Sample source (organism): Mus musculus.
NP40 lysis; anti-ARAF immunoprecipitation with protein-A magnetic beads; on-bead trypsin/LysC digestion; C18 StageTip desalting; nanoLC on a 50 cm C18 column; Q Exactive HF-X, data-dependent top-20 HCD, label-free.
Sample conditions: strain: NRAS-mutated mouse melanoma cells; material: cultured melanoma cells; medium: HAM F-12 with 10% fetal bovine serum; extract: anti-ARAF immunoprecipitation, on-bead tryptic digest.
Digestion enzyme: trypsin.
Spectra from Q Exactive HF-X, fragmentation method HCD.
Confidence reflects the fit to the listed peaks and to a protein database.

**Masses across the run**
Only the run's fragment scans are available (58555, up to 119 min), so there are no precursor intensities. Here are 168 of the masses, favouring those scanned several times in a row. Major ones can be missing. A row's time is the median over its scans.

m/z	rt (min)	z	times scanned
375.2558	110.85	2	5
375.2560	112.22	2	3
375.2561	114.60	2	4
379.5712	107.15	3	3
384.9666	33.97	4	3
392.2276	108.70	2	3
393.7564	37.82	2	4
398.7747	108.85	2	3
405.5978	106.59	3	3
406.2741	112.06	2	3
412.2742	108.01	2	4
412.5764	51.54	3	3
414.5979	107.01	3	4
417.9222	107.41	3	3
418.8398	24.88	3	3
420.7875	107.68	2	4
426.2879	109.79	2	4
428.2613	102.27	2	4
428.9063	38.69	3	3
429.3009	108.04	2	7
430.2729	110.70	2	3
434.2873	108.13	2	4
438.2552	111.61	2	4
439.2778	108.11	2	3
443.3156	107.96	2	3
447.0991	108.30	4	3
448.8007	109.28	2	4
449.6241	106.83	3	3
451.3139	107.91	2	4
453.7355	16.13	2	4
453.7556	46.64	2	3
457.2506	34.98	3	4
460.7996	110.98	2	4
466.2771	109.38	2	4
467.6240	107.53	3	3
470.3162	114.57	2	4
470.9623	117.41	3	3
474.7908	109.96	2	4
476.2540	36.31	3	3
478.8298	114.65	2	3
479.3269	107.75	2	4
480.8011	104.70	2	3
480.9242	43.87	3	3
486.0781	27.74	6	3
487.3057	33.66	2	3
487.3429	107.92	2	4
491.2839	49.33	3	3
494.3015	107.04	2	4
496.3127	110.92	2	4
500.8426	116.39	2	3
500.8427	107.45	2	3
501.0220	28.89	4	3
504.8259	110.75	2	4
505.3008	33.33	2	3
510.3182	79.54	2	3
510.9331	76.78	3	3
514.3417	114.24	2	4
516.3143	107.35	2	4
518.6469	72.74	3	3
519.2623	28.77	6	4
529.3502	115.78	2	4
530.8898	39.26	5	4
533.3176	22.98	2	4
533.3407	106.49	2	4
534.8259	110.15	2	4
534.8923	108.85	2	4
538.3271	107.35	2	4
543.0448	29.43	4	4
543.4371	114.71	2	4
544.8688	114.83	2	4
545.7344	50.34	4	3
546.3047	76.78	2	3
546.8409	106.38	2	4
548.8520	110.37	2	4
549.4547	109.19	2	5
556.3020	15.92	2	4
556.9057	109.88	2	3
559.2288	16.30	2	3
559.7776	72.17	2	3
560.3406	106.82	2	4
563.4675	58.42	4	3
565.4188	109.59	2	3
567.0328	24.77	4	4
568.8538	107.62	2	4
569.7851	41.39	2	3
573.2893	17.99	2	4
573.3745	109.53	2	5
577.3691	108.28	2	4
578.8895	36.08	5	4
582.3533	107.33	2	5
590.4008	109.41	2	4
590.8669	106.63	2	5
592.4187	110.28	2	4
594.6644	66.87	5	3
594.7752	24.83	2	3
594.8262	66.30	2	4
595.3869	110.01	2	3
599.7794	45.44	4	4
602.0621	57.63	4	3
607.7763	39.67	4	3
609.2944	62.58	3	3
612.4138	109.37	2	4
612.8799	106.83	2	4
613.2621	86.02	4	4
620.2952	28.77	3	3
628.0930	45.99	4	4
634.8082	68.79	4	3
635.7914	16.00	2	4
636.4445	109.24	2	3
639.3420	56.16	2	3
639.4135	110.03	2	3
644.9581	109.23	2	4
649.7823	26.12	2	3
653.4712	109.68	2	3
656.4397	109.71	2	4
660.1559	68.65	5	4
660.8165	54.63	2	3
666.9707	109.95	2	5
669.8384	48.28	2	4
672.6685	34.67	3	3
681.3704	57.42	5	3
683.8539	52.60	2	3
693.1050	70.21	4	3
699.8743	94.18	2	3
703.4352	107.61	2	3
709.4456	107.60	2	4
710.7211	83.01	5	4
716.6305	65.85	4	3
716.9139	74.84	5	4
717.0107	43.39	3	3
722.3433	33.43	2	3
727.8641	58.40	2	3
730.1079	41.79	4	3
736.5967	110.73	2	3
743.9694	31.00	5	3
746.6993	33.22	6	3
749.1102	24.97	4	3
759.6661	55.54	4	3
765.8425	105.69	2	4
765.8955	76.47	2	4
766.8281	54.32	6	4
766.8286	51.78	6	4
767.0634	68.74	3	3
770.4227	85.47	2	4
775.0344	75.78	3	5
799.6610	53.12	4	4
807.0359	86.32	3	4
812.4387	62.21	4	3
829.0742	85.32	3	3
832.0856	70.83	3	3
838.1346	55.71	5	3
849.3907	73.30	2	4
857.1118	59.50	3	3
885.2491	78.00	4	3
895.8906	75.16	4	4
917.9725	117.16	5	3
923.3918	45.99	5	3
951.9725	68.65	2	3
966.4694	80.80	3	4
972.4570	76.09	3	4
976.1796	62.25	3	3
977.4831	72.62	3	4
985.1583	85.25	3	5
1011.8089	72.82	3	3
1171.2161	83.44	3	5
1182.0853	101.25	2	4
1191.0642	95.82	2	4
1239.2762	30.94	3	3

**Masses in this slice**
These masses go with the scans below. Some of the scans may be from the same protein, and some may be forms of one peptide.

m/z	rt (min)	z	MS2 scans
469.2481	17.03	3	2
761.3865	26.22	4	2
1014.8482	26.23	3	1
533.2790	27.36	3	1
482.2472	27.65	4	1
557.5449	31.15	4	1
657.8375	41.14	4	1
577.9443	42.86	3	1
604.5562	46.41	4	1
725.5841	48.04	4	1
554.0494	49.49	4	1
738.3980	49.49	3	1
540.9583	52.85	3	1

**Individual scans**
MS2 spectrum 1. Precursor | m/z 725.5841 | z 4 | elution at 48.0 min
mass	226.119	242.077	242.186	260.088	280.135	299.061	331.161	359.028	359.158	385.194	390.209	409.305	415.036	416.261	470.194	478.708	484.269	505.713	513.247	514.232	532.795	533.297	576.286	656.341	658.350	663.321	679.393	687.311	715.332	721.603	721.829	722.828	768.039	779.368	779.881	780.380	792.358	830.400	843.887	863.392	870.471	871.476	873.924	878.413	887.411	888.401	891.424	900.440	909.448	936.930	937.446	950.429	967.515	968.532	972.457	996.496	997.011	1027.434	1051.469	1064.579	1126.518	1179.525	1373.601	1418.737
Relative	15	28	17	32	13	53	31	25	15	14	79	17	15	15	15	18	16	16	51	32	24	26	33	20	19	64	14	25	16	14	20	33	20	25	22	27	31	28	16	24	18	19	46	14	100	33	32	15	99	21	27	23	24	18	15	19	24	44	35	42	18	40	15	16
Top hit: unknown

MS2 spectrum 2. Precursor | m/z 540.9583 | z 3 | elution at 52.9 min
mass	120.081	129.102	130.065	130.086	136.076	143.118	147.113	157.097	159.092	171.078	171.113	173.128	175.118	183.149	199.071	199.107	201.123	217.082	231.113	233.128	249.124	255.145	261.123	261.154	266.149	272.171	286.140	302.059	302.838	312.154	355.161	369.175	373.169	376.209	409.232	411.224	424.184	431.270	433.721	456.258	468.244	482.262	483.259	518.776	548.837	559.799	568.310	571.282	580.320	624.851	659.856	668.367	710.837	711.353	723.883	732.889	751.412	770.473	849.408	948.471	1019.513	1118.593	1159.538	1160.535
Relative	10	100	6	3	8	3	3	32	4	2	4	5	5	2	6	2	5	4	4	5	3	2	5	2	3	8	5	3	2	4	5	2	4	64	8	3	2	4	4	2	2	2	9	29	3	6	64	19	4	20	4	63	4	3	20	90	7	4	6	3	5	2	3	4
Top hit: GVESIVAVDWRHPR, confident, 99%
Identified fragments: a2 = 129.102 | internal VA-CO = 143.118 | b2 = 157.097 | immonium W = 159.092 | internal VA = 171.113 | internal SI-CO = 173.128 | y1 = 175.118 | internal ES-H2O = 199.071 | internal SI = 201.123 | internal ES = 217.082 | y2-NH3 = 255.145 | y2 = 272.171 | b3 = 286.140 | b4-H2O = 355.161 | b4 = 373.169 | y5++ = 376.209 | y3 = 409.232 | y6++ = 433.721 | b5-H2O = 468.244 | y7++ = 483.259 | y8++ = 518.776 | y9-NH3++ = 559.799 | y9++ = 568.310 | y10++ = 624.851 | y11-NH3++ = 659.856 | y11++ = 668.367 | b13++ = 723.883 | y12++ = 732.889 | y5 = 751.412 | y6-NH3 = 849.408 | y8-NH3 = 1019.513 | y9-NH3 = 1118.593

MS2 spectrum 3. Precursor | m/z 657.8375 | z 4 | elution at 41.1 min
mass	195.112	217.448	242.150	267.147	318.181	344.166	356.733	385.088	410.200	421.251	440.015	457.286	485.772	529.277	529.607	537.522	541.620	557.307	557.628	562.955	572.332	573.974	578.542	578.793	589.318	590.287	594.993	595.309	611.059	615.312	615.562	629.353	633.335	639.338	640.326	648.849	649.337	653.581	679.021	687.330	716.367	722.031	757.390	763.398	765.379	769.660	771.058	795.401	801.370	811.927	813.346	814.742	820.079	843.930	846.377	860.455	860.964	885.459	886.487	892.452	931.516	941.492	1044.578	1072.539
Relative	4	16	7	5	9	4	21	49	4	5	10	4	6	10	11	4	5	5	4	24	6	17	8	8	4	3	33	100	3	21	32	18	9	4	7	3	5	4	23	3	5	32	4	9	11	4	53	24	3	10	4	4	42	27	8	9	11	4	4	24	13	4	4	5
Top hit: GLFFEHDLRGQTQEEEVRPKGR, confident, 99%
Identified fragments: b3 = 318.181 | y6++ = 356.733 | y7++ = 421.251 | y4 = 457.286 | y8++ = 485.772 | y19++++ = 578.542 | y19++++ iso1 = 578.793 | y15+++ = 594.993 | y20++++ = 615.312 | y20++++ iso1 = 615.562 | y16+++ = 633.335 | precursor-NH3++++ = 653.581 | y17+++ = 679.021 | y18+++ = 722.031 | y13++ = 757.390 | b13++ = 765.379 | y19+++ = 771.058 | y20+++ = 820.079 | b7 = 846.377

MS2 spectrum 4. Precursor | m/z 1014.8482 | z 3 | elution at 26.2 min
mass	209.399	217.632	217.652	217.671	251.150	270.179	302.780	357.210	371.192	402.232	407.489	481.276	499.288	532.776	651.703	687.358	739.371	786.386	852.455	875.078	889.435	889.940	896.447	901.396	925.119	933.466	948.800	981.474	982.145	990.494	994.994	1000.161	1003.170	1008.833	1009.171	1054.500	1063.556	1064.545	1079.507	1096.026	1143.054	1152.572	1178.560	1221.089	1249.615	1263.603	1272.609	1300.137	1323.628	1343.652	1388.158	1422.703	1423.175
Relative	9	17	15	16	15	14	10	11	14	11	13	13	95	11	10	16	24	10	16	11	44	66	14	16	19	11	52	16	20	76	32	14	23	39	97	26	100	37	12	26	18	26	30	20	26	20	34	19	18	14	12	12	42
Top hit: VVASSTGHLSDSSRGPPTKDPAHASTPPGTK, confident, 99%
Identified fragments: internal HL = 251.150 | b3 = 270.179 | b4 = 357.210 | y8-NH3++ = 371.192 | y4 = 402.232 | y5-H2O = 481.276 | y5 = 499.288 | y7 = 687.358 | b8 = 739.371 | b9 = 852.455 | y28+++ = 925.119 | b20-H2O++ = 981.474 | b20++ = 990.494 | y20++ = 994.994 | precursor-H2O+++ = 1008.833 | precursor-NH3+++ = 1009.171 | b11 = 1054.500 | y11 = 1063.556 | y22++ = 1096.026 | b23++ = 1143.054 | y23++ = 1152.572 | y12 = 1178.560 | y24++ = 1221.089 | y25++ = 1249.615 | b26-H2O++ = 1263.603 | b26++ = 1272.609 | y26++ = 1300.137 | y27++ = 1343.652 | y29++ = 1422.703

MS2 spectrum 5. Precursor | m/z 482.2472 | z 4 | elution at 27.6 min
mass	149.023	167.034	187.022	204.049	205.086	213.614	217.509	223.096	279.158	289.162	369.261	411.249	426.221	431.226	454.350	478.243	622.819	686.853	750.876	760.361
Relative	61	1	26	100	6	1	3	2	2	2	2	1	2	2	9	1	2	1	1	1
Top hit: DGRTSFRPVEVAGQHGGR, tentative, 60%
Identified fragments: y4++ = 213.614 | y3 = 289.162 | y4 = 426.221 | b11++ = 622.819 | b13++ = 686.853 | b14++ = 750.876

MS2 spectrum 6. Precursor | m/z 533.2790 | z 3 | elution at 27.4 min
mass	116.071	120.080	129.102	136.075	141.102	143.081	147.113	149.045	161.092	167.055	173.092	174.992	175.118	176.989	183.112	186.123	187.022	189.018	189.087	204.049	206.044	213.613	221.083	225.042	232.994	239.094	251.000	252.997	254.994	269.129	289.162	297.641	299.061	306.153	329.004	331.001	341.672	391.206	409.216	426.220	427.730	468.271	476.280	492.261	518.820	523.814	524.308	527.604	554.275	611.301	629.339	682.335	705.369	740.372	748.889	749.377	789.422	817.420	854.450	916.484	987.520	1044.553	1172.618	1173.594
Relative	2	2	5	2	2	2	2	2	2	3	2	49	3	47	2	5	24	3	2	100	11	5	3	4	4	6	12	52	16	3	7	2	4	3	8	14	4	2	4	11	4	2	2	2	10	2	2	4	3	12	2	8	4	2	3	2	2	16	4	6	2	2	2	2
Top hit: TSFRPVEVAGQHGGR, confident, 99%
Identified fragments: immonium F = 120.080 | a2 = 161.092 | y1 = 175.118 | b2 = 189.087 | y4++ = 213.613 | y5-NH3++ = 269.129 | y3 = 289.162 | y6-NH3++ = 297.641 | y6++ = 306.153 | y7++ = 341.672 | y8++ = 391.206 | b7++ = 409.216 | y4 = 426.220 | b4 = 492.261 | precursor-NH3+++ = 527.604 | y5 = 554.275 | y6 = 611.301 | y7 = 682.335 | y13++ = 705.369 | y14-NH3++ = 740.372 | y14++ = 748.889 | a7 = 789.422 | b7 = 817.420 | b8 = 916.484 | b9 = 987.520 | b10 = 1044.553 | b11 = 1172.618

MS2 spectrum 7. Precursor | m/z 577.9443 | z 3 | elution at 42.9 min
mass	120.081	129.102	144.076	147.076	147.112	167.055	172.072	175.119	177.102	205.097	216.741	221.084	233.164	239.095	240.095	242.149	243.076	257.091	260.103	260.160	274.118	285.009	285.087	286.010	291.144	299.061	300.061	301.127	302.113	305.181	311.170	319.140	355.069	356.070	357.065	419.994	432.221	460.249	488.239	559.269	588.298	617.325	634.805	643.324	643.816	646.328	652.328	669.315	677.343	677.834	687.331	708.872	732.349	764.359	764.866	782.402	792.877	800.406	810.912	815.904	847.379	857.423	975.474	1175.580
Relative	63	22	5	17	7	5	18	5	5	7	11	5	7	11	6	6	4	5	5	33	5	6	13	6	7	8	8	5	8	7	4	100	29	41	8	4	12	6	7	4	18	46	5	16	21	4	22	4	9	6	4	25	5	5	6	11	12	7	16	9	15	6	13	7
Top hit: FGSSPQRDPNWIGDR, confident, 99%
Identified fragments: immonium F = 120.081 | y1 = 175.119 | a2 = 177.102 | b2 = 205.097 | b3-H2O = 274.118 | y4 = 460.249 | y5 = 646.328 | y11++ = 677.343 | y13++ = 764.359 | y13++ iso1 = 764.866 | y14++ = 792.877 | y7 = 857.423

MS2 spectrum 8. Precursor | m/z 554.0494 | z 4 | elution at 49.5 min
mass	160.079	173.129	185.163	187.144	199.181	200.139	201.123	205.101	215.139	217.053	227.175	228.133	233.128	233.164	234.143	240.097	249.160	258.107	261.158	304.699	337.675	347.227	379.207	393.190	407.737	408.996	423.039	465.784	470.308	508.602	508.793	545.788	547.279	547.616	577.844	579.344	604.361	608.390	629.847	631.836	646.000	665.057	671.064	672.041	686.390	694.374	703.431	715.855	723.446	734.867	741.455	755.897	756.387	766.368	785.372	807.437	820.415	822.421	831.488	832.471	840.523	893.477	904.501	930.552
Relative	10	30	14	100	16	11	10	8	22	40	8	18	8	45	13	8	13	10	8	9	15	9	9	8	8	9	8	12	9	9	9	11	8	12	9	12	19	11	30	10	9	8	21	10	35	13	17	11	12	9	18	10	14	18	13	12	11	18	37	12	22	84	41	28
Top hit: FLQHMQQEQIVQVKELSK, fairly confident, 90%
Identified fragments: a2 = 233.164 | y2 = 234.143 | b2 = 261.158 | y3 = 347.227 | internal LQH = 379.207 | b6++ = 393.190 | y7-NH3++ = 407.737 | y8++ = 465.784 | y10-NH3++ = 577.844 | y5 = 604.361 | y6 = 703.431 | b6 = 785.372 | y7 = 831.488 | y8 = 930.552

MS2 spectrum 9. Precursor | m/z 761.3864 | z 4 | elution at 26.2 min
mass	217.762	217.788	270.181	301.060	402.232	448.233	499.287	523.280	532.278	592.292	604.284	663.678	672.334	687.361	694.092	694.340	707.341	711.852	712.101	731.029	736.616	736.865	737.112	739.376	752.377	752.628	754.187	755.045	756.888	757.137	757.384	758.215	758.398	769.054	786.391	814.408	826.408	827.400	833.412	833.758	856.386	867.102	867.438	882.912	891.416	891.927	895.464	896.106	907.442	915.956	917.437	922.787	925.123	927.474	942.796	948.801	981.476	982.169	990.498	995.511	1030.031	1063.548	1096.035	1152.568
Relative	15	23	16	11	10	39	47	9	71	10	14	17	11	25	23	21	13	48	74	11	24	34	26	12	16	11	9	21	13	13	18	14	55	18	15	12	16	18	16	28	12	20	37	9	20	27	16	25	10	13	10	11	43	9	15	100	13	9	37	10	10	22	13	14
The same neutral mass as scan 4, at another charge and at about the same time. Recurring here: that scan's b20++, y4, y5, y7, y11, y22++, y23++ and y28+++.
Top hit: VVASSTGHLSDSSRGPPTKDPAHASTPPGTK, confident, 99%
Identified fragments: b3 = 270.181 | y4 = 402.232 | y9++ = 448.233 | y5 = 499.287 | y11-H2O++ = 523.280 | y11++ = 532.278 | y20+++ = 663.678 | y7 = 687.361 | y28++++ = 694.092 | y28++++ iso1 = 694.340 | y29++++ = 711.852 | y29++++ iso1 = 712.101 | y22+++ = 731.029 | y30++++ = 736.616 | y30++++ iso1 = 736.865 | y30++++ iso2 = 737.112 | b8 = 739.376 | precursor-H2O++++ = 756.888 | precursor-NH3++++ = 757.137 | precursor-NH3++++ iso1 = 757.384 | y8 = 758.398 | y24+++ = 814.408 | y25+++ = 833.412 | y26+++ = 867.102 | y26+++ iso1 = 867.438 | y9 = 895.464 | y27+++ = 896.106 | y28+++ = 925.123 | y29+++ = 948.801 | b20-H2O++ = 981.476 | b20++ = 990.498 | b21-H2O++ = 1030.031 | y11 = 1063.548 | y22++ = 1096.035 | y23++ = 1152.568

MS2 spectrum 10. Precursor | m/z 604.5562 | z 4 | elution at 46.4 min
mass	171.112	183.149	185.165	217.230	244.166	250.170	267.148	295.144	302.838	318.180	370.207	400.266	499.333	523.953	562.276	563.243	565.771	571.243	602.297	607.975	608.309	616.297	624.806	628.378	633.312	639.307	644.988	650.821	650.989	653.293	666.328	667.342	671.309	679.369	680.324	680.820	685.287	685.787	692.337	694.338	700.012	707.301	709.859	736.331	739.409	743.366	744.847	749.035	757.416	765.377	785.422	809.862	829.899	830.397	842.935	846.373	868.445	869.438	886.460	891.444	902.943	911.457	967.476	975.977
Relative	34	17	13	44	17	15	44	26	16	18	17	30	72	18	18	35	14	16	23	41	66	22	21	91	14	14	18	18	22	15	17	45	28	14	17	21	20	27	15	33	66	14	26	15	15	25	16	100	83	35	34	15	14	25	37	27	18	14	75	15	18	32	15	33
Against scan 3, this peptide measures about 213.13 Da lighter. Recurring here: scan 3's b3, b7 and b13++. Shifted by that mass, divided by the ion's charge: that scan's y4 to 244.166 (y2 here), y6++ to 250.170 (y4++ here), y15+++ to 523.953 (y13+++ here), y17+++ to 607.975 (y15+++ here), y18+++ to 650.989 (y16+++ here).
Top hit: GLFFEHDLRGQTQEEEVRPK, confident, 99%
Identified fragments: b2 = 171.112 | y2 = 244.166 | y4++ = 250.170 | internal FF-CO = 267.148 | internal FF = 295.144 | b3 = 318.180 | y6-H2O++ = 370.207 | y3 = 400.266 | y4 = 499.333 | y13+++ = 523.953 | y15+++ = 607.975 | y15+++ iso1 = 608.309 | y5 = 628.378 | b11++ = 650.821 | y16+++ = 650.989 | b12-H2O++ = 692.337 | y17+++ = 700.012 | y6-H2O = 739.409 | y18+++ = 749.035 | y6 = 757.416 | b13++ = 765.377 | y13++ = 785.422 | b14++ = 829.899 | b14++ iso1 = 830.397 | y14++ = 842.935 | b7 = 846.373 | y7-H2O = 868.445 | y7-NH3 = 869.438 | y7 = 886.460 | y15-NH3++ = 902.943 | y15++ = 911.457 | y16-NH3++ = 967.476 | y16++ = 975.977

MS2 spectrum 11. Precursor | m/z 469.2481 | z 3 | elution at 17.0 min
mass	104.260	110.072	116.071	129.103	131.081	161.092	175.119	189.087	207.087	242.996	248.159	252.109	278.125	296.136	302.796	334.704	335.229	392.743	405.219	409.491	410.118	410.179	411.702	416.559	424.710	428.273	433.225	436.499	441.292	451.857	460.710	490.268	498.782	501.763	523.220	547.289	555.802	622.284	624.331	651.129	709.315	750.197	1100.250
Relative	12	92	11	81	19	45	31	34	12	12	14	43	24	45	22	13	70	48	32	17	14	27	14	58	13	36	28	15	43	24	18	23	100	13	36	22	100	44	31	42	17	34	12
Top hit: SAHNPDDIKPRR, confident, 99%
Identified fragments: immonium H = 110.072 | a2 = 131.081 | y1 = 175.119 | internal HN = 252.109 | b3-H2O = 278.125 | b3 = 296.136 | y5++ = 335.229 | y6++ = 392.743 | b4 = 410.179 | y10+++ = 416.559 | y3 = 428.273 | y8-NH3++ = 490.268 | y8++ = 498.782 | y9-NH3++ = 547.289 | y9++ = 555.802 | y10++ = 624.331

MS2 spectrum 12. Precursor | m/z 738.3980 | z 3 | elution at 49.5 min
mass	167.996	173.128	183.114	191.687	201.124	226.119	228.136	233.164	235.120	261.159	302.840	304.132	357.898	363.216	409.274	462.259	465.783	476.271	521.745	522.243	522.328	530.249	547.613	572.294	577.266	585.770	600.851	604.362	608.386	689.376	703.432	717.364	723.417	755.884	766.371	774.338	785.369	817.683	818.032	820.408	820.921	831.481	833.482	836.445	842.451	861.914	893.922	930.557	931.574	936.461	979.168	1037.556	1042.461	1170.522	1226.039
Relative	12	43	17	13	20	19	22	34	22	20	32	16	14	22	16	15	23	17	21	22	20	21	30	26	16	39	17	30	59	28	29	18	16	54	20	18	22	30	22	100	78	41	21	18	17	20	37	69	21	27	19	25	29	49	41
The same neutral mass as scan 8, at another charge and at about the same time. Recurring here: scan 8's b2, b6, y5, y6, y7, y8 and y8++.
Top hit: FLQHMQQEQIVQVKELSK, confident, 99%
Identified fragments: a2 = 233.164 | b2 = 261.159 | y8++ = 465.783 | y4 = 476.271 | b8++ = 521.745 | b8++ iso1 = 522.243 | y9++ = 522.328 | b9-NH3++ = 577.266 | b9++ = 585.770 | y5 = 604.362 | y6 = 703.432 | b12++ = 755.884 | b6 = 785.369 | y7 = 831.481 | y8 = 930.557 | b8 = 1042.461 | b9 = 1170.522

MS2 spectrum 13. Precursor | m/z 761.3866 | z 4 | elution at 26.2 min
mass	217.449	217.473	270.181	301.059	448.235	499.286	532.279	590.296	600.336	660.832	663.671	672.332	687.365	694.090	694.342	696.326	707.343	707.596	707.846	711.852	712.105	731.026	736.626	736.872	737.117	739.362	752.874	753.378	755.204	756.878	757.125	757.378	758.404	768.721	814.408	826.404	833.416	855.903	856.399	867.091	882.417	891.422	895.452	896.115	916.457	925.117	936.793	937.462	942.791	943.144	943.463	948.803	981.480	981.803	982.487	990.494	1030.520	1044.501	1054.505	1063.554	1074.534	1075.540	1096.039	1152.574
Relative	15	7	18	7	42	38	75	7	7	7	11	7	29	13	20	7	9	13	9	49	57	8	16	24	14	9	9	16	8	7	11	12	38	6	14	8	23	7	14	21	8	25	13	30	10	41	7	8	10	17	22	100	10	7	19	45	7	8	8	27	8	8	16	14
The same precursor as scan 9 and at about the same time. Recurring here: that scan's y24+++, y25+++, y26+++, y27+++, y28+++, y28++++, y29+++ and y29++++.
Top hit: VVASSTGHLSDSSRGPPTKDPAHASTPPGTK, confident, 99%
Identified fragments: b3 = 270.181 | y9++ = 448.235 | y5 = 499.286 | y11++ = 532.279 | y6 = 600.336 | y20+++ = 663.671 | y7 = 687.365 | y28++++ = 694.090 | y28++++ iso1 = 694.342 | y29++++ = 711.852 | y29++++ iso1 = 712.105 | y22+++ = 731.026 | b8 = 739.362 | precursor-H2O++++ = 756.878 | precursor-NH3++++ = 757.125 | precursor-NH3++++ iso1 = 757.378 | y8 = 758.404 | y23+++ = 768.721 | y24+++ = 814.408 | y25+++ = 833.416 | y26+++ = 867.091 | y9 = 895.452 | y27+++ = 896.115 | y28+++ = 925.117 | y29+++ = 948.803 | b20-H2O++ = 981.480 | b20++ = 990.494 | b11 = 1054.505 | y11 = 1063.554 | b22++ = 1074.534 | y22++ = 1096.039 | y23++ = 1152.574

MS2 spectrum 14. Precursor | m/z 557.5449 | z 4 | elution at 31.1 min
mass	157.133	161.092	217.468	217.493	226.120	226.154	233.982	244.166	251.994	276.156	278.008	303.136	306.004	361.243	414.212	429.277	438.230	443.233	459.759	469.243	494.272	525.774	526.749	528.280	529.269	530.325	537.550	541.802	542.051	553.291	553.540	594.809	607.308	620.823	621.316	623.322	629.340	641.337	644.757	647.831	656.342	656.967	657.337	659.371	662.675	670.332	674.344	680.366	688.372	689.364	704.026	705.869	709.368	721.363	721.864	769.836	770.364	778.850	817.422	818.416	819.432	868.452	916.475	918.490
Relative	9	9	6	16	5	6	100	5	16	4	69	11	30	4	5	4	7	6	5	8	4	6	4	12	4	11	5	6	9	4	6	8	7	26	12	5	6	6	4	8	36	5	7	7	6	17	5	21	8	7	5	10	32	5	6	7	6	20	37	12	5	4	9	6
Compared with scan 6, this peptide measures about 629.34 Da heavier. The peaks in common include scan 6's b7 and b8. Moved by the same mass, divided by the ion's charge: scan 6's y3 to 918.490 (y9 here), y4++ to 528.280 (y10++ here), y6++ to 620.823 (y12++ here), y7++ to 656.342 (y13++ here), y8++ to 705.869 (y14++ here).
Top hit: TSFRPVEVAGQHGGRSAETLK, confident, 99%
Identified fragments: a2 = 161.092 | y3 = 361.243 | y12+++ = 414.212 | y9++ = 459.759 | b9++ = 494.272 | y10++ = 528.280 | precursor-NH3++++ = 553.291 | precursor-NH3++++ iso1 = 553.540 | y12++ = 620.823 | y13-NH3++ = 647.831 | y13++ = 656.342 | y19+++ = 680.366 | b6 = 688.372 | y14++ = 705.869 | y20+++ = 709.368 | b7 = 817.422 | y17++ = 868.452 | b8 = 916.475 | y9 = 918.490
Further peaks fit a co-eluting peptide: RTGQPM[+15.9949]IHIYLDKETGKPK/4 at m/z 557.80, with y2 = 244.166 | y4 = 429.277 | b4 = 443.233 | y5 = 530.325 | y6 = 659.371

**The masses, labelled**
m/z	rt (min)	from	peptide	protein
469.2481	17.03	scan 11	SAHNPDDIKPRR	Casc3
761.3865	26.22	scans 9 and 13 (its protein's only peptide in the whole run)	VVASSTGHLSDSSRGPPTKDPAHASTPPGTK	Wnk2 (or a close relative) (rests on one peptide)
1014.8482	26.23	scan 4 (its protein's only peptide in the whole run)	VVASSTGHLSDSSRGPPTKDPAHASTPPGTK	Wnk2 (or a close relative) (rests on one peptide)
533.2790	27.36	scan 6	TSFRPVEVAGQHGGR	Casc3
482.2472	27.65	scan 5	DGRTSFRPVEVAGQHGGR (uncertain)	Casc3, if the peptide is right
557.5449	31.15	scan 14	TSFRPVEVAGQHGGRSAETLK	Casc3
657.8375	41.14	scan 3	GLFFEHDLRGQTQEEEVRPKGR	Casc3
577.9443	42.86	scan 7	FGSSPQRDPNWIGDR	Casc3
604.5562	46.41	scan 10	GLFFEHDLRGQTQEEEVRPK	Casc3
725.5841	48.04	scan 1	not assigned	-
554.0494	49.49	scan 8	FLQHMQQEQIVQVKELSK	Eif2d
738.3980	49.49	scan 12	FLQHMQQEQIVQVKELSK	Eif2d
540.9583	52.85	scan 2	GVESIVAVDWRHPR	Eif2d

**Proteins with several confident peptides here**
- Scans 2, 8 and 12: 2 peptides of Eukaryotic translation initiation factor 2D (Eif2d, Q61211). These scans cover residues 307-338 of its 570 residues.
- Scans 3, 6, 7, 10, 11 and 14: 6 peptides of Protein CASC3 (Casc3, Q8K3W3). These scans cover residues 183-204, 243-254, 260-274 and 321-341 of its 698 residues. Scan 5 may belong here too.